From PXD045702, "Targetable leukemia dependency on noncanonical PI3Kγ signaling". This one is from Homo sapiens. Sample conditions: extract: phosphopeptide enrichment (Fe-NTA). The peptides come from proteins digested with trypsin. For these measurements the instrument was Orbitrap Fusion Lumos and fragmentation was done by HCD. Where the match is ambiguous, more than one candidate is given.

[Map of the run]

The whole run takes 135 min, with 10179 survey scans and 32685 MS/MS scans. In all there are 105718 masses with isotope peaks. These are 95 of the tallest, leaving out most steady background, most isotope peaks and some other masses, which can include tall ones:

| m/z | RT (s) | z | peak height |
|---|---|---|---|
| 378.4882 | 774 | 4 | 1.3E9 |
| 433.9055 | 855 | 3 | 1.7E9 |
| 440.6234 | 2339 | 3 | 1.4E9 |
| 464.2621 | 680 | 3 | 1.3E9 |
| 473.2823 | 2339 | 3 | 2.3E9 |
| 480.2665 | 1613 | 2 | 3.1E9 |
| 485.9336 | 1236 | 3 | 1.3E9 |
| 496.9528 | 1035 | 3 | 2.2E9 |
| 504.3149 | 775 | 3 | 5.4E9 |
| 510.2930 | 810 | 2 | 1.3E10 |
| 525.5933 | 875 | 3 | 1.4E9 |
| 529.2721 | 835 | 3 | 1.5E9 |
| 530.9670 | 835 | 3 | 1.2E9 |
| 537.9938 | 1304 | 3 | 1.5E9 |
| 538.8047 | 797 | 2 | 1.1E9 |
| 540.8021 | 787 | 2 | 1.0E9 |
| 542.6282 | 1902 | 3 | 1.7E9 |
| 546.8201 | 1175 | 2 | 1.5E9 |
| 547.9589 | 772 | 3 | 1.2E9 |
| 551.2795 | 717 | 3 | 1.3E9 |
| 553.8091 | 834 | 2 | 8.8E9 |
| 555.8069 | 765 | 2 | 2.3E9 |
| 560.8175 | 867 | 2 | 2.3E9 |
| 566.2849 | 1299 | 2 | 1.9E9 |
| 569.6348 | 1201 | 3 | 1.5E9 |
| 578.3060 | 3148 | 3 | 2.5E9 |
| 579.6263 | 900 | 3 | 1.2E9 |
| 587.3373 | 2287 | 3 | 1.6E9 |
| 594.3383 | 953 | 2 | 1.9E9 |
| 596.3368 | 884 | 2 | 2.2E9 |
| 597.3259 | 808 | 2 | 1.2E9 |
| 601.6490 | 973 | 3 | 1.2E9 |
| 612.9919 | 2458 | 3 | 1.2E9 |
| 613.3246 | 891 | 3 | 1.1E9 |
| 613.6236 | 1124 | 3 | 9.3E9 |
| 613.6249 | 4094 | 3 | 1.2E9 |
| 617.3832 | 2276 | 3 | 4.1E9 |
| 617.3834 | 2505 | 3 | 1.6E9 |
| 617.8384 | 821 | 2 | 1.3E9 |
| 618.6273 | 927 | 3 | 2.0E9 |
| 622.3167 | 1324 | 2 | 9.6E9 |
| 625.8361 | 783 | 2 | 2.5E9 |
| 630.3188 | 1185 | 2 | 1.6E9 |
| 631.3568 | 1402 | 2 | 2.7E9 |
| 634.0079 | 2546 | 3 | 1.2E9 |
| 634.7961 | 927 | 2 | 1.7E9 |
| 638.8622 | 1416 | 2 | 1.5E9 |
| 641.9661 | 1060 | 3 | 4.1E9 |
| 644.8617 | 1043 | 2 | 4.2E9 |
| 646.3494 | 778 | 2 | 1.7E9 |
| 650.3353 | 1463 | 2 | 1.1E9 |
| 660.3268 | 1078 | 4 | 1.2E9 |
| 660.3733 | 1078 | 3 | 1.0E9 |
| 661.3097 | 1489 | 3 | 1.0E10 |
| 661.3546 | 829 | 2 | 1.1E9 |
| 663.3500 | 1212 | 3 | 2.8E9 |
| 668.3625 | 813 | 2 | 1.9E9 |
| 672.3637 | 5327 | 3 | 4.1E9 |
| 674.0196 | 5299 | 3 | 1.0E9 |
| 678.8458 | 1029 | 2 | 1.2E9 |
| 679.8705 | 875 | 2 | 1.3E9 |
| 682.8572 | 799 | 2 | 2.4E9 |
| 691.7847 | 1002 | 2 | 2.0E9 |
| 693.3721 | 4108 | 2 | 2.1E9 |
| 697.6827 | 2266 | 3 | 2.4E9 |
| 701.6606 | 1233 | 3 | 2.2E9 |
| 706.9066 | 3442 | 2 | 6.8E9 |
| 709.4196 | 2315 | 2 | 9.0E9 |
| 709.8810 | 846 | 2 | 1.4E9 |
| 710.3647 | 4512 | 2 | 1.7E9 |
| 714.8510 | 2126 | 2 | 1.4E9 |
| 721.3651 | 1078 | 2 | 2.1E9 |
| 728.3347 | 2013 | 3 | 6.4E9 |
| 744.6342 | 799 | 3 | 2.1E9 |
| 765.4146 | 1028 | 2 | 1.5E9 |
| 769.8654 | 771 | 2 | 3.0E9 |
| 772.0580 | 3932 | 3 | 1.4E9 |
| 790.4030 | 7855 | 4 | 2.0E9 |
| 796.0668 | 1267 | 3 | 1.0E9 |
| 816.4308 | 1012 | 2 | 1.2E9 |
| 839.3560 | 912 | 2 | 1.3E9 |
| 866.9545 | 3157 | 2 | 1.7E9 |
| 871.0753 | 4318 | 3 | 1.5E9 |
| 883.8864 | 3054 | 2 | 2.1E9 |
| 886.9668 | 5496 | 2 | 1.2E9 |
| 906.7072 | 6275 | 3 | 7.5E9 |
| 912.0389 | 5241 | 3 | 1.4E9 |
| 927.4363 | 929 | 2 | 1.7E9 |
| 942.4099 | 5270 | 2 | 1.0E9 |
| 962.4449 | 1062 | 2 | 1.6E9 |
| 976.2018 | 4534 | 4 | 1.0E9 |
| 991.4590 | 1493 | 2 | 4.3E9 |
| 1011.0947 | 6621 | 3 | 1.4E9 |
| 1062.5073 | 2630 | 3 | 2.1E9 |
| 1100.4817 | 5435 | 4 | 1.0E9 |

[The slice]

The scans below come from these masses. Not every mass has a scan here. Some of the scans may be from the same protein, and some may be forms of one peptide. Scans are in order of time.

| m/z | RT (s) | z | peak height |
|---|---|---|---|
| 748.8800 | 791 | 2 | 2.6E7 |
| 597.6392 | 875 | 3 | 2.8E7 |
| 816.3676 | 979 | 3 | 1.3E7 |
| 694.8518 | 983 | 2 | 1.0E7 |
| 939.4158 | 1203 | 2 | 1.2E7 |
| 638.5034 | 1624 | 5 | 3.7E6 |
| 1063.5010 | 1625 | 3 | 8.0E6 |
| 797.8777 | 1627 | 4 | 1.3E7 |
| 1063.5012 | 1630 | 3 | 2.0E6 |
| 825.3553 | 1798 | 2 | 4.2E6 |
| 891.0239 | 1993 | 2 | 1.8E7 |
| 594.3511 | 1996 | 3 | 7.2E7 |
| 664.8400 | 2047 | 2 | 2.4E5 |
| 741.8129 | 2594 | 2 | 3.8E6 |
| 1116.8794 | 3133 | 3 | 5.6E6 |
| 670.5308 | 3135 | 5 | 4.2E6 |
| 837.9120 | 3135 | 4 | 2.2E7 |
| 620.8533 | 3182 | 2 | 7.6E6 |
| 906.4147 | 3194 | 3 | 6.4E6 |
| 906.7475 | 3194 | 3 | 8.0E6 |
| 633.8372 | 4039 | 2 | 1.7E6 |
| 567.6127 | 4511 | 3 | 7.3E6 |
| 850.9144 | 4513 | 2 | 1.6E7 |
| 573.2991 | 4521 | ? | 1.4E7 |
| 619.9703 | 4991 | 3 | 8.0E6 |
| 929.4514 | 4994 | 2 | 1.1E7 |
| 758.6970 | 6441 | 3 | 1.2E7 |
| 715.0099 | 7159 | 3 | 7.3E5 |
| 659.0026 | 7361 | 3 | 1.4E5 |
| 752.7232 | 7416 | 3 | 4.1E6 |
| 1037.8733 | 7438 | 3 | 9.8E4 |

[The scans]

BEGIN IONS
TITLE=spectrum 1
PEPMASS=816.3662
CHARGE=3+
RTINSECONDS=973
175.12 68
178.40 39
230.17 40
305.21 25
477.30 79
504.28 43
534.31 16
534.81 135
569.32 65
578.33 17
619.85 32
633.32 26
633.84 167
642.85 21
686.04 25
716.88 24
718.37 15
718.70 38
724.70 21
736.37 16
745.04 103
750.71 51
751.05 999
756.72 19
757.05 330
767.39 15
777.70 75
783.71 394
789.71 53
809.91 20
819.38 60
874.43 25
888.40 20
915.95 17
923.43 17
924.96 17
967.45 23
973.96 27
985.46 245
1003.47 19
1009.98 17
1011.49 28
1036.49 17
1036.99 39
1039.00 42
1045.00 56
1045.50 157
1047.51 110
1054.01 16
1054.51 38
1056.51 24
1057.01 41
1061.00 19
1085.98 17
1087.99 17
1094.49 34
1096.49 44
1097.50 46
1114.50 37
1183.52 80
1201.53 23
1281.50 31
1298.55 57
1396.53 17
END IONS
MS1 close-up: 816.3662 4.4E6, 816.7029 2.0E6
Assignments: 175.12 y1, 504.28 y4, 633.32 y5, 819.38 y7, 477.30 b3++, 534.81 b4++, 888.40 y8-H3PO4, 985.46 y9-H3PO4, 1114.50 y10-H3PO4, 1281.50 y11-H3PO4, 1396.53 y12-H3PO4, 569.32 b5-H3PO4++, 633.84 b6-H3PO4++, 783.71 precursor-H3PO4+++, 305.21 cleaved tag
Top candidate: [+304.2071]-TK[+304.2071]DDS[+79.9663]EPS[+79.9663]GEETVER
Probability correct: 0.99

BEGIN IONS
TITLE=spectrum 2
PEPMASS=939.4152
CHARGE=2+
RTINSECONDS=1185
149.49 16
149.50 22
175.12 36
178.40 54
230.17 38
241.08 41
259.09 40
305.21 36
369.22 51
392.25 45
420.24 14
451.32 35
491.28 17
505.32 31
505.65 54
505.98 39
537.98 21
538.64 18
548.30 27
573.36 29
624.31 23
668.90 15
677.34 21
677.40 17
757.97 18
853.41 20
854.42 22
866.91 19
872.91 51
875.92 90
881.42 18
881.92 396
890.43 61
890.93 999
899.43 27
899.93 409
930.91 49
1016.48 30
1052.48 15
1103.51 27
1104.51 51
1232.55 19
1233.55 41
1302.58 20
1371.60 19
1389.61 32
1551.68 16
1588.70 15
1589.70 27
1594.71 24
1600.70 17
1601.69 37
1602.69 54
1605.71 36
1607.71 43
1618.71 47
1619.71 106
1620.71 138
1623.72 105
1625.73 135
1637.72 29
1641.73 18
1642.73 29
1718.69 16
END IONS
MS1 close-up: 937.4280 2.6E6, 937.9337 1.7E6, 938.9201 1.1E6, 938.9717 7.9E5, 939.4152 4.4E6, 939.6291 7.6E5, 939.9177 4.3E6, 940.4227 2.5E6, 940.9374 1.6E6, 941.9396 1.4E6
Assignments: 175.12 y1, 624.31 y5, 853.41 y7, 1016.48 y8, 1103.51 y9, 1232.55 y10, 392.25 b1, 548.30 b3-H3PO4, 677.34 b4-H3PO4, 890.43 precursor-H3PO4++, 305.21 cleaved tag
Top candidate: [+304.2071]-SSS[+79.9663]ESYTQSFQSR
Probability correct: 0.50
Lower-ranked matches: [+304.2071]-SS[+79.9663]SESYTQSFQSR, probability 0.35; another sequence or form, probability 0.15
The doubt is over which residue is modified.

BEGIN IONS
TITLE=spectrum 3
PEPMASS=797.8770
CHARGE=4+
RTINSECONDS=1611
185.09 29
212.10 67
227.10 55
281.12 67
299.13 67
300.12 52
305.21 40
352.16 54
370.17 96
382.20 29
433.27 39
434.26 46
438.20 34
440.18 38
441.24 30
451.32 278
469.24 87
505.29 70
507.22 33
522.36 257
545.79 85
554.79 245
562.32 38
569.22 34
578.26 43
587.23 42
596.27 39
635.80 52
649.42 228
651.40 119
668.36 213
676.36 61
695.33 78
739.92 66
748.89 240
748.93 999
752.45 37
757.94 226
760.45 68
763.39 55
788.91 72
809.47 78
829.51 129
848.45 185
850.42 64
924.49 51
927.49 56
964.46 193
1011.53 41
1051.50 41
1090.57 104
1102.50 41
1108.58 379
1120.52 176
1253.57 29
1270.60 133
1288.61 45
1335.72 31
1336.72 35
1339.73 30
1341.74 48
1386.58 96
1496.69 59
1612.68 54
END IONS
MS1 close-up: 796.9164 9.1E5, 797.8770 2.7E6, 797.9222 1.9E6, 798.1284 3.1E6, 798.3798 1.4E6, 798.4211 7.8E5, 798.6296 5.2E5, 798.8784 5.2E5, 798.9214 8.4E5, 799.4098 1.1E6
Assignments: 451.32 y1, 522.36 y2, 651.40 y3, 752.45 y4, 809.47 y5, 924.49 y6, 1011.53 y7, 1108.58 y8, 554.79 y8++, 788.91 y13++, 433.27 b1, 562.32 b2, 676.36 b3, 763.39 b4, 850.42 b5, 964.46 b6, 1051.50 b7, 1386.58 b10, 1612.68 b12, 1090.57 y8-H2O, 545.79 y8-H2O++, 1120.52 b8-H3PO4, 1288.61 b10-H3PO4, 281.12 int(PNS-H2O), 299.13 int(PNS), 300.12 int(PSD), 370.17 int(PNSA), 438.20 int(PEPN), 469.24 int(PNSAV), 587.23 int(PSDGTE), 596.27 int(PEPNSA), 305.21 cleaved tag
Top candidate: [+304.2071]-QENSSNSS[+79.9663]PAPEPNSAVPSDGTEAK[+304.2071]
Probability correct: 0.98

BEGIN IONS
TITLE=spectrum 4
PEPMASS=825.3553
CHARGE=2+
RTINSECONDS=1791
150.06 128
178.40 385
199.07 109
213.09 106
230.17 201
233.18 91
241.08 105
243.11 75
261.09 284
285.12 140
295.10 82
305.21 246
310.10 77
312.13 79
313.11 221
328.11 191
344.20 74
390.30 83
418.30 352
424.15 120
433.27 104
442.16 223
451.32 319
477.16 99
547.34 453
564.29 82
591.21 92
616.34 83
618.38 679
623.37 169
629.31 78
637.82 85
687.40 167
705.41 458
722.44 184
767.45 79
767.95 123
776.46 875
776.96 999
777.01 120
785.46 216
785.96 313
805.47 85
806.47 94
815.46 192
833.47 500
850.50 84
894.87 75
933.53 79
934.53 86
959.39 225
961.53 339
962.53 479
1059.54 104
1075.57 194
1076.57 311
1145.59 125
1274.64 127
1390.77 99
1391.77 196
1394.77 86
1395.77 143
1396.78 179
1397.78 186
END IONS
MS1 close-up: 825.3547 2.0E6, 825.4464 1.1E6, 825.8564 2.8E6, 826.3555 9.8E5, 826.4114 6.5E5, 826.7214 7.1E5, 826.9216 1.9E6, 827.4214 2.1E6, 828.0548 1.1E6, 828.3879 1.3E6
Assignments: 150.06 y1, 418.30 b1, 547.34 b2, 618.38 b3, 705.41 b4, 833.47 b5, 961.53 b6, 1075.57 b7, 261.09 y2-H2O, 477.16 y4-H3PO4, 591.21 y5-H3PO4, 687.40 b4-H2O, 815.46 b5-H2O, 390.30 a1, 805.47 a5, 933.53 a6, 305.21 cleaved tag, 934.53 a6 13C
Top candidate: [+304.2071]-LEASQQNS[+79.9663]EEM
Probability correct: 0.99

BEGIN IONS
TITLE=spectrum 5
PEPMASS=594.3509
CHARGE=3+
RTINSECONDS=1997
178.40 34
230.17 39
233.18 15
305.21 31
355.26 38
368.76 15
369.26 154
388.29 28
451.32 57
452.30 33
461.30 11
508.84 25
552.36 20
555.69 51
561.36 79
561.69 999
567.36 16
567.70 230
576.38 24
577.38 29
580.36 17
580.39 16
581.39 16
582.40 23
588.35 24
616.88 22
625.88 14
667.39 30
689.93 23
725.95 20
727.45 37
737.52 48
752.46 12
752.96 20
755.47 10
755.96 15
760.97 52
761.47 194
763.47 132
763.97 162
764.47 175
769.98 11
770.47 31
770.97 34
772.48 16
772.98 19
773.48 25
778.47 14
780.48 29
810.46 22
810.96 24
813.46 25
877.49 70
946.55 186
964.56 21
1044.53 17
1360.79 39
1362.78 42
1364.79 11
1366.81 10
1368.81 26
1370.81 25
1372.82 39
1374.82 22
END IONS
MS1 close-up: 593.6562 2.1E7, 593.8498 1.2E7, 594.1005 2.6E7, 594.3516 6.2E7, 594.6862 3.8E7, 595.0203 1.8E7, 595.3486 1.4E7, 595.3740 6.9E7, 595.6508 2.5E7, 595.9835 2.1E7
Assignments: 451.32 y1, 580.36 y2, 667.39 y3, 780.48 y4, 1044.53 y6, 737.52 b1, 369.26 b1++, 946.55 y6-H3PO4, 452.30 b3-H3PO4++, 508.84 b4-H3PO4++, 552.36 b5-H3PO4++, 616.88 b6-H3PO4++, 561.69 precursor-H3PO4+++, 588.35 precursor-H2O+++, 305.21 cleaved tag
Top candidate: [+304.2071]-K[+304.2071]PS[+79.9663]LSEK[+304.2071]
Probability correct: 0.99

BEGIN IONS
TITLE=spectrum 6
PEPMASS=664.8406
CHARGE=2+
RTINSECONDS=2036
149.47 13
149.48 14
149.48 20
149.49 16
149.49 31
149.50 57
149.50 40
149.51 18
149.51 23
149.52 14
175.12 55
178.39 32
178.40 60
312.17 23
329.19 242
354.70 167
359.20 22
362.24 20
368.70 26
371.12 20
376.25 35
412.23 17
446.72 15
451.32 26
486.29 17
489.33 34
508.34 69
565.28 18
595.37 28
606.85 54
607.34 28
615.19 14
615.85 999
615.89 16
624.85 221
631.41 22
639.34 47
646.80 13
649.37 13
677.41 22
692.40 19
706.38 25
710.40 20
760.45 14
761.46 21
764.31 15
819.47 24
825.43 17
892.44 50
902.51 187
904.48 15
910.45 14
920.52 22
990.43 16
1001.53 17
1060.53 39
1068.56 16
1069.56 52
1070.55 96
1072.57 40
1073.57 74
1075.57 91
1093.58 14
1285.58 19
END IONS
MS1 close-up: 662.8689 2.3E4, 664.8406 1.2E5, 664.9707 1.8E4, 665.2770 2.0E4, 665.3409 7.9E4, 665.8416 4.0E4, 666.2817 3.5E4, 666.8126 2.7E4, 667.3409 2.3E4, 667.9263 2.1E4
Assignments: 175.12 y1, 329.19 y3, 376.25 b1, 489.33 b2, 649.37 b3, 706.38 b4, 819.47 b5, 312.17 y3-NH3, 412.23 y4-H3PO4, 902.51 b6-H3PO4, 615.85 precursor-H3PO4++
Top candidate: [+304.2071]-AIC[+57.0215]GLT[+79.9663]PGR
Probability correct: 0.99

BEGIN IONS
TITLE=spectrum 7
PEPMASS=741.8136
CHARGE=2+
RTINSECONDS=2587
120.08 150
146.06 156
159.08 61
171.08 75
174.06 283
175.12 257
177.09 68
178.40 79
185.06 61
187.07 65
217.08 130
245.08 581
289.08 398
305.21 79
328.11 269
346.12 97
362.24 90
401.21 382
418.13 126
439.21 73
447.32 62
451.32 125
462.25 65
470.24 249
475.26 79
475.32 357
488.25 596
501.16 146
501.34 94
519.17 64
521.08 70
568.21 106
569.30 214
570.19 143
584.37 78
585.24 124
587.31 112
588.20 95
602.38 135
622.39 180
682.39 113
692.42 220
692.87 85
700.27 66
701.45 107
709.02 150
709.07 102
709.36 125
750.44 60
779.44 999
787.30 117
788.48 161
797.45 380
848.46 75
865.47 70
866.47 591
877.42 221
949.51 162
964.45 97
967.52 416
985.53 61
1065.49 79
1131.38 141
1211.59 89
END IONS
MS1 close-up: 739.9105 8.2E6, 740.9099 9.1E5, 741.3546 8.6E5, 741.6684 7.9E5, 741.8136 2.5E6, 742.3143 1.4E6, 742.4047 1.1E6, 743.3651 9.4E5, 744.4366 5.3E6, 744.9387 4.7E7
Assignments: 175.12 y1, 401.21 y3, 568.21 y4, 877.42 y7, 439.21 y7++, 964.45 y8, 1065.49 y9, 174.06 b1, 289.08 b2, 418.13 b3, 519.17 b4, 470.24 y4-H3PO4, 569.30 y5-H3PO4, 682.39 y6-H3PO4, 779.44 y7-H3PO4, 866.47 y8-H3PO4, 967.52 y9-H3PO4, 1211.59 y11-H3PO4, 501.16 b4-H2O, 588.20 b5-H2O, 146.06 a1, 217.08 int(DE-CO), 245.08 int(DE), 328.11 int(DET-H2O), 346.12 int(DET)
Top candidate: [+42.0106]-MDETSPLVS[+79.9663]PER
Probability correct: 0.99

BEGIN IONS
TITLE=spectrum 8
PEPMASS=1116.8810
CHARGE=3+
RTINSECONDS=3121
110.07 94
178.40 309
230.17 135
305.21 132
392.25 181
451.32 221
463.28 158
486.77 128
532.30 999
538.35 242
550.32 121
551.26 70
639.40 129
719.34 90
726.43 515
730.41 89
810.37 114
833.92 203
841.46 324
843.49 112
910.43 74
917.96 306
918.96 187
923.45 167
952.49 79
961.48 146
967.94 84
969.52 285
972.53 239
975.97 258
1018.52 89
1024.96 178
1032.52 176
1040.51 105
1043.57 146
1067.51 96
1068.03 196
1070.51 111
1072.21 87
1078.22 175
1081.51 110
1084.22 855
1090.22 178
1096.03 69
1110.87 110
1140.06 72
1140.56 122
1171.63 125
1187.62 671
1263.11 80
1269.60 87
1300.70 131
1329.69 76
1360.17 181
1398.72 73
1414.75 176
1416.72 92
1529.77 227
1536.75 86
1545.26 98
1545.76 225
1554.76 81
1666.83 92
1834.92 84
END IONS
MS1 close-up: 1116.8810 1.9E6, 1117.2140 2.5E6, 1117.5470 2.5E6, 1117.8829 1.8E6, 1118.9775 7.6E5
Assignments: 451.32 y1, 538.35 y2, 639.40 y3, 726.43 y4, 841.46 y5, 969.52 y6, 1187.62 y8, 1300.70 y9, 1414.75 y10, 1529.77 y11, 1666.83 y12, 833.92 y12++, 1834.92 y14, 917.96 y14++, 961.48 y15++, 1040.51 y17++, 1140.06 y19++, 1360.17 y23++, 392.25 b1, 463.28 b2, 1070.51 b7, 1269.60 b9, 910.43 b15++, 967.94 b16++, 1024.96 b17++, 1081.51 b18++, 952.49 y6-NH3, 1096.03 y18-NH3++, 532.30 b3-H3PO4, 730.41 b5-H3PO4, 810.37 b5-H2O, 843.49 b6-H3PO4, 923.45 b6-H2O, 972.53 b7-H3PO4, 1043.57 b8-H3PO4, 1171.63 b9-H3PO4, 1329.69 b11-H3PO4, 1416.72 b12-H3PO4, 918.96 b16-H3PO4++, 975.97 b17-H3PO4++, 1032.52 b18-H3PO4++, 1068.03 b19-H3PO4++, 1263.11 b22-H3PO4++, 1084.22 precursor-H3PO4+++, 1110.87 precursor-H2O+++, 110.07 imm(H), 305.21 cleaved tag, 1140.56 y19++ 13C
Top candidate: [+304.2071]-SAS[+79.9663]PTIEAQGTSPAHDNIAFQDSTSK[+304.2071]
Probability correct: 0.95

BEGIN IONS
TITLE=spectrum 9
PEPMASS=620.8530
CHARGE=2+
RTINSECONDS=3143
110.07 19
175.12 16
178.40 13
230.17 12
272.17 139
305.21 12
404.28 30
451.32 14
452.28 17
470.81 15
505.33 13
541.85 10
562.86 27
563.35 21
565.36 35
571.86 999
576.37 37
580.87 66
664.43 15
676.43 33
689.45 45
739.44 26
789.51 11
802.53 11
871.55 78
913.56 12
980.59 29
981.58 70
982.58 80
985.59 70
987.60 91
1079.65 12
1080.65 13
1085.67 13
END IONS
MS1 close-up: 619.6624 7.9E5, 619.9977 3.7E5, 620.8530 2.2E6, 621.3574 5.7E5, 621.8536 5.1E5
Assignments: 175.12 y1, 272.17 y2, 404.28 b1, 505.33 b2, 689.45 b4, 739.44 y7-H3PO4, 871.55 b6-H3PO4, 571.86 precursor-H3PO4++, 305.21 cleaved tag
Top candidate: [+304.2071]-VTIAS[+79.9663]LPR
Probability correct: 0.95

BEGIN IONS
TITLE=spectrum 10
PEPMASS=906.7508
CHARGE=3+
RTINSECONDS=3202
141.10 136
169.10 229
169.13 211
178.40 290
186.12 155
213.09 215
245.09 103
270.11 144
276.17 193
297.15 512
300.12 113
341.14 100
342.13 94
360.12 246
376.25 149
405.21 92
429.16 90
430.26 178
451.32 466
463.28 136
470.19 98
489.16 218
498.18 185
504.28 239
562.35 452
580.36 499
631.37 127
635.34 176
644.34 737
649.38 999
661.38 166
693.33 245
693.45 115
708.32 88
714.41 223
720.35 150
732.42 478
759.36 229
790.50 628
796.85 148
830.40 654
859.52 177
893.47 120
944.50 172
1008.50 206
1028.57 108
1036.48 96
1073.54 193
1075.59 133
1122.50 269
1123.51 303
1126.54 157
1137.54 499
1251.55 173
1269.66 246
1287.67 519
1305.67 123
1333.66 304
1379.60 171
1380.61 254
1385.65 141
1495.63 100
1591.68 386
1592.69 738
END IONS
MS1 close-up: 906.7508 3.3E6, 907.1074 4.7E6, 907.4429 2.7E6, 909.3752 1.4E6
Assignments: 276.17 y2, 405.21 y3, 504.28 y4, 720.35 y6, 1122.50 y9, 1251.55 y10, 1379.60 y12, 1591.68 y14, 759.36 b4, 830.40 b5, 1126.54 b8, 661.38 b4-H3PO4, 732.42 b5-H3PO4, 1028.57 b8-H3PO4, 270.11 int(PDG), 297.15 int(PAQ), 341.14 int(QPD), 470.19 int(PDGAE), 1123.51 y9 13C, 1380.61 y12 13C, 1592.69 y14 13C
Top candidate: [+304.2071]-SS[+79.9663]TVAPAQPDGAESEWTDVETR as its M+1 isotope
Probability correct: 0.50
Lower-ranked matches: [+304.2071]-SST[+79.9663]VAPAQPDGAESEWTDVETR as its M+1 isotope, probability 0.25; [+304.2071]-S[+79.9663]STVAPAQPDGAESEWTDVETR as its M+1 isotope, probability 0.15
The doubt is over which residue is modified.

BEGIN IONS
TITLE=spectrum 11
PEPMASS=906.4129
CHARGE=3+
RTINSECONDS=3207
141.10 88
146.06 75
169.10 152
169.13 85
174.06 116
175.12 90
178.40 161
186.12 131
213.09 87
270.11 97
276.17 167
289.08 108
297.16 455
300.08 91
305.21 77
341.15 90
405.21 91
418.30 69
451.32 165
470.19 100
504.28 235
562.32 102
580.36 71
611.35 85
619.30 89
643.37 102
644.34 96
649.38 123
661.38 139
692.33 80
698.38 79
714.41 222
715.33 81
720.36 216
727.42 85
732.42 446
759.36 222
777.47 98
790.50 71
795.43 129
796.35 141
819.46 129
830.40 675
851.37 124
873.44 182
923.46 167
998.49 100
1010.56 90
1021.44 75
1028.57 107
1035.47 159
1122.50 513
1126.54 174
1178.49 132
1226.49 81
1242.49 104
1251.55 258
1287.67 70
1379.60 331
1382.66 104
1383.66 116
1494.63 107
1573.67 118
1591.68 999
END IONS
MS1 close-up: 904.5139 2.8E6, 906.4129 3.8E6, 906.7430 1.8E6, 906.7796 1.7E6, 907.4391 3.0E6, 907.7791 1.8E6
Assignments: 175.12 y1, 276.17 y2, 405.21 y3, 504.28 y4, 619.30 y5, 720.36 y6, 1035.47 y8, 1122.50 y9, 1251.55 y10, 1379.60 y12, 1494.63 y13, 1591.68 y14, 796.35 y14++, 759.36 b4, 830.40 b5, 998.49 b7, 1126.54 b8, 1573.67 y14-H2O, 851.37 y15-H2O++, 562.32 b3-H3PO4, 661.38 b4-H3PO4, 732.42 b5-H3PO4, 1028.57 b8-H3PO4, 141.10 int(AP-CO), 169.10 int(AP), 213.09 int(PD), 270.11 int(PDG), 297.16 int(PAQ), 341.15 int(QPD), 470.19 int(PDGAE), 305.21 cleaved tag
Top candidate: [+304.2071]-SS[+79.9663]TVAPAQPDGAESEWTDVETR
Probability correct: 0.60
Lower-ranked matches: [+304.2071]-SST[+79.9663]VAPAQPDGAESEWTDVETR, probability 0.20; [+304.2071]-S[+79.9663]STVAPAQPDGAESEWTDVETR, probability 0.20
The doubt is over which residue is modified.

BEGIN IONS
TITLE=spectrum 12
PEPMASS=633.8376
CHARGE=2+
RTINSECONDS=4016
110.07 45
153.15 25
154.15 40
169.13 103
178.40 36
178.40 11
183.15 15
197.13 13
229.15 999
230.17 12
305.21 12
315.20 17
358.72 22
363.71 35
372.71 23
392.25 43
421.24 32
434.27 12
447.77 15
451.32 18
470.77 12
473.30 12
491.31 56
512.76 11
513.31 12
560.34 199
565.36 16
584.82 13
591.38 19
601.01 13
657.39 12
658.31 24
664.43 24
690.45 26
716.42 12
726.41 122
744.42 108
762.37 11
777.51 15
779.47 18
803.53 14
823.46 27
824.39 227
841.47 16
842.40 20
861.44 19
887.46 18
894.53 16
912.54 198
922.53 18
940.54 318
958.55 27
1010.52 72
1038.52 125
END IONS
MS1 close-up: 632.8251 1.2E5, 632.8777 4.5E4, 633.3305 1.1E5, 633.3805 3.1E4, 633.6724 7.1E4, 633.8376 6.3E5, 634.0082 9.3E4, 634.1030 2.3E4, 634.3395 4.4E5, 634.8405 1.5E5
Assignments: 229.15 y2, 392.25 b1, 491.31 b2, 658.31 b3, 842.40 b5, 1038.52 b7, 473.30 b2-H2O, 560.34 b3-H3PO4, 657.39 b4-H3PO4, 744.42 b5-H3PO4, 824.39 b5-H2O, 841.47 b6-H3PO4, 940.54 b7-H3PO4, 1010.52 a7, 169.13 int(PV-CO), 197.13 int(PV), 305.21 cleaved tag
Top candidate: [+304.2071]-SVS[+79.9663]PSPVPL
Probability correct: 0.99

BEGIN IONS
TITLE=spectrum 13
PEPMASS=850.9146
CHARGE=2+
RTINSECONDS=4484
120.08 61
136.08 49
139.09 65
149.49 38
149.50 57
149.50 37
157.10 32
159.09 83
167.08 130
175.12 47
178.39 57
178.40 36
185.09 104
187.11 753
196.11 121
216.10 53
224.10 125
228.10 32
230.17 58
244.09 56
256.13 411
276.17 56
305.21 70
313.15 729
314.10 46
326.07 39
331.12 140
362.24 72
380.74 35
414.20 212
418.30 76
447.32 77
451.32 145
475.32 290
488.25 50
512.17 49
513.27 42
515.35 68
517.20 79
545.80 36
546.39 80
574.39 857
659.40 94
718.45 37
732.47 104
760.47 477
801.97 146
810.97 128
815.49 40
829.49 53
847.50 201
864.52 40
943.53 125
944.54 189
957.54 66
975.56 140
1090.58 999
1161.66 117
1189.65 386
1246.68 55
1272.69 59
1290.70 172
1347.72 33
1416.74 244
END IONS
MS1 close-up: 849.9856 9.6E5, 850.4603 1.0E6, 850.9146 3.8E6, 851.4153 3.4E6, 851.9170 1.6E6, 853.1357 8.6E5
Assignments: 187.11 y2, 512.17 y5, 362.24 b1, 475.32 b2, 574.39 b3, 760.47 b4, 847.50 b5, 975.56 b6, 1090.58 b7, 1189.65 b8, 1290.70 b9, 1347.72 b10, 256.13 y3-H3PO4, 313.15 y4-H3PO4, 414.20 y5-H3PO4, 513.27 y6-H3PO4, 829.49 b5-H2O, 957.54 b6-H2O, 1272.69 b9-H2O, 1416.74 b11-H3PO4, 447.32 a2, 546.39 a3, 732.47 a4, 1161.66 a8, 216.10 int(SQ), 244.09 int(QD), 326.07 int(TGS[+79.9663]), 331.12 int(SQD), 517.20 int(WSQD), 159.09 imm(W), 305.21 cleaved tag
Top candidate: [+304.2071]-GLVWSQDVTGS[+79.9663]PA
Probability correct: 0.99

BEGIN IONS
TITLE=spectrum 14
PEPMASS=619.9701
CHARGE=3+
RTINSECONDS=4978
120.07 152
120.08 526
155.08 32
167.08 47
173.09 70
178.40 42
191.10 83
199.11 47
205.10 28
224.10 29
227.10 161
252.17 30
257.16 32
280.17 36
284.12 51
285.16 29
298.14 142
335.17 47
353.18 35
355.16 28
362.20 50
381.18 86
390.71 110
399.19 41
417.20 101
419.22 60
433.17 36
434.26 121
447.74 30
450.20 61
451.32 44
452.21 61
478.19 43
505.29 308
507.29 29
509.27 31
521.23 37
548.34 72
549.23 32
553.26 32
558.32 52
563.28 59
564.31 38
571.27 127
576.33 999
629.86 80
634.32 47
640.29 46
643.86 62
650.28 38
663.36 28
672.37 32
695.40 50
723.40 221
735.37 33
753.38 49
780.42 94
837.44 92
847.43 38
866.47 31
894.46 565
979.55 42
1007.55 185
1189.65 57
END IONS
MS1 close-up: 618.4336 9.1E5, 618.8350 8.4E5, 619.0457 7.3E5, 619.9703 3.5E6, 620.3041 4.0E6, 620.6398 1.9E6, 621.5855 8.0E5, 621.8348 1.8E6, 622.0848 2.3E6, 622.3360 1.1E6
Assignments: 120.07 y1, 191.10 y2, 417.20 y4, 571.27 y6, 434.26 b1, 505.29 b2, 576.33 b3, 723.40 b4, 780.42 b5, 837.44 b6, 894.46 b7, 1007.55 b8, 173.09 y2-H2O, 399.19 y4-H2O, 553.26 y6-H2O, 640.29 y7-H3PO4, 753.38 y8-H3PO4, 866.47 y9-H3PO4, 558.32 b3-H2O, 1189.65 b10-H3PO4, 548.34 a3, 695.40 a4, 979.55 a8, 155.08 int(PG), 199.11 int(PE-CO), 205.10 int(FG), 227.10 int(PE), 284.12 int(GPE), 285.16 int(GGGL), 298.14 int(PEA), 355.16 int(GPEA), 381.18 int(PGPE), 452.21 int(PGPEA), 120.08 imm(F)
Top candidate: [+304.2071]-EAAFGGGLLS[+79.9663]PGPEAT
Probability correct: 0.99

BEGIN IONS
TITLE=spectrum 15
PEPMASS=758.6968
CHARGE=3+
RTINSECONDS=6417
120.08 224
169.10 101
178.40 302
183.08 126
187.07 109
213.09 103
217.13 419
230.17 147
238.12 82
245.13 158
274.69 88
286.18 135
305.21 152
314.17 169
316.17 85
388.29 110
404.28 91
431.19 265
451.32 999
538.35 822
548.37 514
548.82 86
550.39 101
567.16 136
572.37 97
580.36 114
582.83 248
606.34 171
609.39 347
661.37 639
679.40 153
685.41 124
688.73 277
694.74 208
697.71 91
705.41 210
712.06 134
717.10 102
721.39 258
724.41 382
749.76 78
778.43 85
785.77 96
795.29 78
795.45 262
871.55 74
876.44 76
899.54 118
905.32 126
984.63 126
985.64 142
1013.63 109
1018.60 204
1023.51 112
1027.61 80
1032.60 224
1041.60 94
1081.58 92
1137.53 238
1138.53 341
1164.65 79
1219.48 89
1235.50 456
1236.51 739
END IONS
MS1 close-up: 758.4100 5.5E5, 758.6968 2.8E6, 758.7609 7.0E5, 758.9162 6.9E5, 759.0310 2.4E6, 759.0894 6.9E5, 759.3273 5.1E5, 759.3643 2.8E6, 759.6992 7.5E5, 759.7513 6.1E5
Assignments: 451.32 y1, 538.35 y2, 609.39 y3, 724.41 y4, 795.45 y5, 314.17 b3, 1235.50 b10, 778.43 y5-NH3, 183.08 b2-H2O, 1137.53 b10-H3PO4, 286.18 a3, 316.17 int(PFA), 431.19 int(DPFA), 567.16 int(HS[+79.9663]FD), 120.08 imm(F), 305.21 cleaved tag
Top candidate: [+42.0106]-SAIQNLHS[+79.9663]FDPFADASK[+304.2071]
Probability correct: 0.90

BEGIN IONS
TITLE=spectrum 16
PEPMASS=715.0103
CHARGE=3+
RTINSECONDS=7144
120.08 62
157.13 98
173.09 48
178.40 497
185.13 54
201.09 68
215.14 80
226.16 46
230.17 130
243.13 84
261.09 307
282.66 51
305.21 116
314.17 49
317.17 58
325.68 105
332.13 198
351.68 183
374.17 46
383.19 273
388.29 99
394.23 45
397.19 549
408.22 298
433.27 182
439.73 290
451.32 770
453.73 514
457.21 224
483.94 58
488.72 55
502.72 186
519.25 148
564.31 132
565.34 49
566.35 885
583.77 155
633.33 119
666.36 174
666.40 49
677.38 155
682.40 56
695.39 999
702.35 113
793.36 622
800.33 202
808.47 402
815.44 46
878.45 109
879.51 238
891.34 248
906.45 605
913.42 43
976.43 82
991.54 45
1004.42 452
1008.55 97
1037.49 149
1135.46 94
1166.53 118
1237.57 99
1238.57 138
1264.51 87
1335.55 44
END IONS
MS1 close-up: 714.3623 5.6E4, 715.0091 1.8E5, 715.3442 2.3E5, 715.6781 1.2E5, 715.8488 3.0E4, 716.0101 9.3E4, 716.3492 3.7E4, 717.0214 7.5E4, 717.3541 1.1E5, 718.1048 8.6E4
Assignments: 451.32 y1, 226.16 y1++, 566.35 y2, 695.39 y3, 808.47 y4, 879.51 y5, 1008.55 y6, 433.27 b1, 564.31 b2, 891.34 b4, 1004.42 b5, 1135.46 b6, 1264.51 b7, 1335.55 b8, 677.38 y3-H2O, 633.33 b3-H3PO4, 793.36 b4-H3PO4, 906.45 b5-H3PO4, 1037.49 b6-H3PO4, 1166.53 b7-H3PO4, 1237.57 b8-H3PO4, 976.43 a5, 157.13 int(AL-CO), 173.09 int(EA-CO), 185.13 int(AL), 201.09 int(EA), 215.14 int(LE-CO), 243.13 int(LE), 261.09 int(ME), 314.17 int(EAL), 332.13 int(MEA), 374.17 int(LME), 305.21 cleaved tag, 1238.57 b8-H3PO4 13C
Top candidate: [+304.2071]-QMS[+79.9663]C[+57.0215]LMEALEDK[+304.2071]
Probability correct: 0.99

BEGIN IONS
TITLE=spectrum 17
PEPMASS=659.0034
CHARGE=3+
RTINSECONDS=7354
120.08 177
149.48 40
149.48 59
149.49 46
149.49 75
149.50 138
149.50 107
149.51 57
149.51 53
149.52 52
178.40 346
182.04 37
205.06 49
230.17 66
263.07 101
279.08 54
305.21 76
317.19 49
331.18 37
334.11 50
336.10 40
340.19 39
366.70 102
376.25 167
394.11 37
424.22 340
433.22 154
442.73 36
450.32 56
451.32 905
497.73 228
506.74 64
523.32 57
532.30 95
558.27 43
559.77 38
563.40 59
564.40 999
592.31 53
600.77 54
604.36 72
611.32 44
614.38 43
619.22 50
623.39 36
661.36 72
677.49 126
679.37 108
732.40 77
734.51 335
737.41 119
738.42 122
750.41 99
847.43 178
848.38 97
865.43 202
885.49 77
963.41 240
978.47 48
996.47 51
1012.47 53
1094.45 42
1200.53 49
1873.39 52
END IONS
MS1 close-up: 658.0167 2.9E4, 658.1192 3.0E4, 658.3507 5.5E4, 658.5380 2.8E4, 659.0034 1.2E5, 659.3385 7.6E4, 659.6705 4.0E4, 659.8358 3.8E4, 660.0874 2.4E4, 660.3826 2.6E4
Assignments: 451.32 y1, 564.40 y2, 677.49 y3, 734.51 y4, 376.25 b1, 848.38 b5, 963.41 b6, 1094.45 b7, 532.30 b3-H3PO4, 679.37 b4-H3PO4, 750.41 b5-H3PO4, 865.43 b6-H3PO4, 996.47 b7-H3PO4, 1200.53 b9-H3PO4, 205.06 int(M[+15.9949]G), 279.08 int(MM[+15.9949]), 336.10 int(MM[+15.9949]G), 394.11 int(DMM[+15.9949]), 120.08 imm(F), 305.21 cleaved tag
Top candidate: [+304.2071]-ASS[+79.9663]FADMM[+15.9949]GILK[+304.2071]
Probability correct: 0.40
Lower-ranked matches: [+304.2071]-AS[+79.9663]SFADM[+15.9949]MGILK[+304.2071], probability 0.40; [+304.2071]-AS[+79.9663]SFADMM[+15.9949]GILK[+304.2071], probability 0.20
The doubt is over which residue is modified.

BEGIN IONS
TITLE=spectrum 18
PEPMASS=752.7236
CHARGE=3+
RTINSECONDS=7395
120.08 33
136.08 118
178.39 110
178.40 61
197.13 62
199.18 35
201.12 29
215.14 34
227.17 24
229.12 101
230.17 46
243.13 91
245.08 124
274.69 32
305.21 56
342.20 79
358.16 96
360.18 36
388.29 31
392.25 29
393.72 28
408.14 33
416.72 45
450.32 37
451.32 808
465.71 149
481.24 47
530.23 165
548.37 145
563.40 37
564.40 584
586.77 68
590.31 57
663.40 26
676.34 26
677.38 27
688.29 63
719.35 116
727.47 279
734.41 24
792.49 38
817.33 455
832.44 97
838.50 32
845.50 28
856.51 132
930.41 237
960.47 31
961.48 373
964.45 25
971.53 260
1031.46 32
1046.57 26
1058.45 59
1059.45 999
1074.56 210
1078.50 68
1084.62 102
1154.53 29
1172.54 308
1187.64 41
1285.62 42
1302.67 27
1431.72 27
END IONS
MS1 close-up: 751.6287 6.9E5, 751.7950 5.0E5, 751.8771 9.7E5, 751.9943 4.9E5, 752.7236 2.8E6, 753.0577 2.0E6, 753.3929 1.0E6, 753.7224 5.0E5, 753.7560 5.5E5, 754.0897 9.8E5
Assignments: 451.32 y1, 564.40 y2, 727.47 y3, 856.51 y4, 971.53 y5, 1084.62 y6, 392.25 b1, 688.29 b3, 817.33 b4, 930.41 b5, 1059.45 b6, 1172.54 b7, 1285.62 b8, 838.50 y4-H2O, 590.31 b3-H3PO4, 719.35 b4-H3PO4, 832.44 b5-H3PO4, 961.48 b6-H3PO4, 1074.56 b7-H3PO4, 1154.53 b7-H2O, 1187.64 b8-H3PO4, 1302.67 b9-H3PO4, 1431.72 b10-H3PO4, 1031.46 a6, 199.18 int(II-CO), 201.12 int(ID-CO), 215.14 int(EL-CO), 227.17 int(II), 229.12 int(ID), 243.13 int(EL), 245.08 int(DE), 342.20 int(IID), 358.16 int(DEL), 408.14 int(DEY), 136.08 imm(Y), 305.21 cleaved tag
Top candidate: [+304.2071]-ST[+79.9663]DELEIIDEYIK[+304.2071]
Probability correct: 0.80
Lower-ranked matches: [+304.2071]-S[+79.9663]TDELEIIDEYIK[+304.2071], probability 0.15
The doubt is over which residue is modified.

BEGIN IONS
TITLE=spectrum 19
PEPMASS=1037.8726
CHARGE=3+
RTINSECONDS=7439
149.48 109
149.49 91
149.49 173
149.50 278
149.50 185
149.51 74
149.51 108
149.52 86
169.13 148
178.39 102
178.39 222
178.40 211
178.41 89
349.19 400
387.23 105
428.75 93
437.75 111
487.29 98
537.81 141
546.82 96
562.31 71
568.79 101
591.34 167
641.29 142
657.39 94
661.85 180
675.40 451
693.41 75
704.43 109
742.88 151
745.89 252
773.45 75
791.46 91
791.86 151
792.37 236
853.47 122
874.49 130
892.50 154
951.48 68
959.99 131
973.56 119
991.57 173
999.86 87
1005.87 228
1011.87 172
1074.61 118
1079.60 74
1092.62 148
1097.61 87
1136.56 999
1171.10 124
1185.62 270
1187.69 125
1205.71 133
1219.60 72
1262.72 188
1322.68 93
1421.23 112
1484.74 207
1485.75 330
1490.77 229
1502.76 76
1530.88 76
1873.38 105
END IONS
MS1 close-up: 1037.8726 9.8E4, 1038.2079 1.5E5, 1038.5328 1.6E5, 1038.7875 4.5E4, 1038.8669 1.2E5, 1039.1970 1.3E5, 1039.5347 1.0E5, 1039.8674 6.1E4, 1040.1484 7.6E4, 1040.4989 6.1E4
Assignments: 1136.56 y10, 568.79 y10++, 791.86 y14++, 591.34 b4, 704.43 b5, 791.46 b6, 892.50 b7, 991.57 b8, 1092.62 b9, 1205.71 b10, 1262.72 b11, 1219.60 y11-H3PO4, 1484.74 y14-H3PO4, 742.88 y14-H3PO4++, 773.45 b6-H2O, 874.49 b7-H2O, 973.56 b8-H2O, 1074.61 b9-H2O, 1187.69 b10-H2O, 792.37 y14++ 13C, 1485.75 y14-H3PO4 13C
Top candidate: [+304.2071]-GAASLSTVTLGPVAPPAT[+79.9663]PPPWGC[+57.0215]PLGR
Probability correct: 0.90

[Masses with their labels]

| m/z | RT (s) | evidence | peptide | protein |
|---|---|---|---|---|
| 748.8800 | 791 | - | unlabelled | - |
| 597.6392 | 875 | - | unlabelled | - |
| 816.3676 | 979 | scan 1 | [+304.2071]-TK[+304.2071]DDS[+79.9663]EPS[+79.9663]GEETVER | IRAG2 |
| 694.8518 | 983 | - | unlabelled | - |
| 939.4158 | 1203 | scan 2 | [+304.2071]-SSS[+79.9663]ESYTQSFQSR (site uncertain) | PI4K2A |
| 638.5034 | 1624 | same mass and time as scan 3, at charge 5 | [+304.2071]-QENSSNSS[+79.9663]PAPEPNSAVPSDGTEAK[+304.2071] | BCL7A |
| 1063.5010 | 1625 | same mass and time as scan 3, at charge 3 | [+304.2071]-QENSSNSS[+79.9663]PAPEPNSAVPSDGTEAK[+304.2071] | BCL7A |
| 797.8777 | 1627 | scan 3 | [+304.2071]-QENSSNSS[+79.9663]PAPEPNSAVPSDGTEAK[+304.2071] | BCL7A |
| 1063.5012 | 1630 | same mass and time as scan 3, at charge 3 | [+304.2071]-QENSSNSS[+79.9663]PAPEPNSAVPSDGTEAK[+304.2071] | BCL7A |
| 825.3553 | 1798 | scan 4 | [+304.2071]-LEASQQNS[+79.9663]EEM | BCL7A |
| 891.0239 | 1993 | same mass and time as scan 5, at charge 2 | [+304.2071]-K[+304.2071]PS[+79.9663]LSEK[+304.2071] | IRAG2 |
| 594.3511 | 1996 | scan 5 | [+304.2071]-K[+304.2071]PS[+79.9663]LSEK[+304.2071] | IRAG2 |
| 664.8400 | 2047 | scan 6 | [+304.2071]-AIC[+57.0215]GLT[+79.9663]PGR | KIF23 |
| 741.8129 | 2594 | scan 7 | [+42.0106]-MDETSPLVS[+79.9663]PER | PI4K2A |
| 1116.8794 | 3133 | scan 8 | [+304.2071]-SAS[+79.9663]PTIEAQGTSPAHDNIAFQDSTSK[+304.2071] | IRAG2 |
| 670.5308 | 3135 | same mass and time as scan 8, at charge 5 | [+304.2071]-SAS[+79.9663]PTIEAQGTSPAHDNIAFQDSTSK[+304.2071] | IRAG2 |
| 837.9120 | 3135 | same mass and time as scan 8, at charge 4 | [+304.2071]-SAS[+79.9663]PTIEAQGTSPAHDNIAFQDSTSK[+304.2071] | IRAG2 |
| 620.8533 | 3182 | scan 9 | [+304.2071]-VTIAS[+79.9663]LPR | IRAG2 |
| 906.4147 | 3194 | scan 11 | [+304.2071]-SS[+79.9663]TVAPAQPDGAESEWTDVETR (site uncertain) | KIF23 |
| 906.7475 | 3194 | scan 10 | [+304.2071]-SS[+79.9663]TVAPAQPDGAESEWTDVETR as its M+1 isotope (site uncertain) | KIF23 |
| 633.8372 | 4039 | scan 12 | [+304.2071]-SVS[+79.9663]PSPVPL | KIF23 |
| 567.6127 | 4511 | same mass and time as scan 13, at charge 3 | [+304.2071]-GLVWSQDVTGS[+79.9663]PA | GLG1 (or a close relative) |
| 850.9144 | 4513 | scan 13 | [+304.2071]-GLVWSQDVTGS[+79.9663]PA | GLG1 (or a close relative) |
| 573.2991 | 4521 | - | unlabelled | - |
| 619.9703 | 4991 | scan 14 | [+304.2071]-EAAFGGGLLS[+79.9663]PGPEAT | RELB |
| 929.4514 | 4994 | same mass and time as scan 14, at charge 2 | [+304.2071]-EAAFGGGLLS[+79.9663]PGPEAT | RELB |
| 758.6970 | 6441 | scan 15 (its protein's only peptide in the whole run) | [+42.0106]-SAIQNLHS[+79.9663]FDPFADASK[+304.2071] | EIF1 (rests on one peptide) |
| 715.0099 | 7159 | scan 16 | [+304.2071]-QMS[+79.9663]C[+57.0215]LMEALEDK[+304.2071] | GLG1 (or a close relative) |
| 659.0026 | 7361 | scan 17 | [+304.2071]-ASS[+79.9663]FADMM[+15.9949]GILK[+304.2071] (site uncertain) | MTFR1L |
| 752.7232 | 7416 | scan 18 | [+304.2071]-ST[+79.9663]DELEIIDEYIK[+304.2071] (site uncertain) | RELB |
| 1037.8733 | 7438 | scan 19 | [+304.2071]-GAASLSTVTLGPVAPPAT[+79.9663]PPPWGC[+57.0215]PLGR | RELB |

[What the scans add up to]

- Scans 1, 5, 8 and 9: 4 peptides of Inositol 1,4,5-triphosphate receptor associated 2 (IRAG2, Q12912). These scans cover residues 129-154, 374-381, 440-454 and 457-463 of its 555 residues.
- Scans 2 and 7: 2 peptides of Phosphatidylinositol 4-kinase type 2-alpha (PI4K2A, Q9BTU6). These scans cover residues 1-12 and 460-472 of its 479 residues.
- Scans 3 and 4: 2 peptides of B-cell CLL/lymphoma 7 protein family member A (BCL7A, Q4VC05). These scans cover residues 107-131 and 200-210 of its 210 residues.
- Scans 6, 10, 11 and 12: 3 peptides of Kinesin-like protein KIF23 (KIF23, Q02241). These scans cover residues 445-453, 682-690 and 911-932 of its 960 residues.
- Scans 13 and 16: 2 peptides of Isoform 2 of Golgi apparatus protein 1 (GLG1, Q92896-2). These scans cover residues 1089-1100 and 1191-1203 of its 1203 residues. Each could also come from a close relative.
- Scans 14, 18 and 19: 3 peptides of Transcription factor RelB (RELB, Q01201). These scans cover residues 50-62, 86-113 and 564-579 of its 579 residues.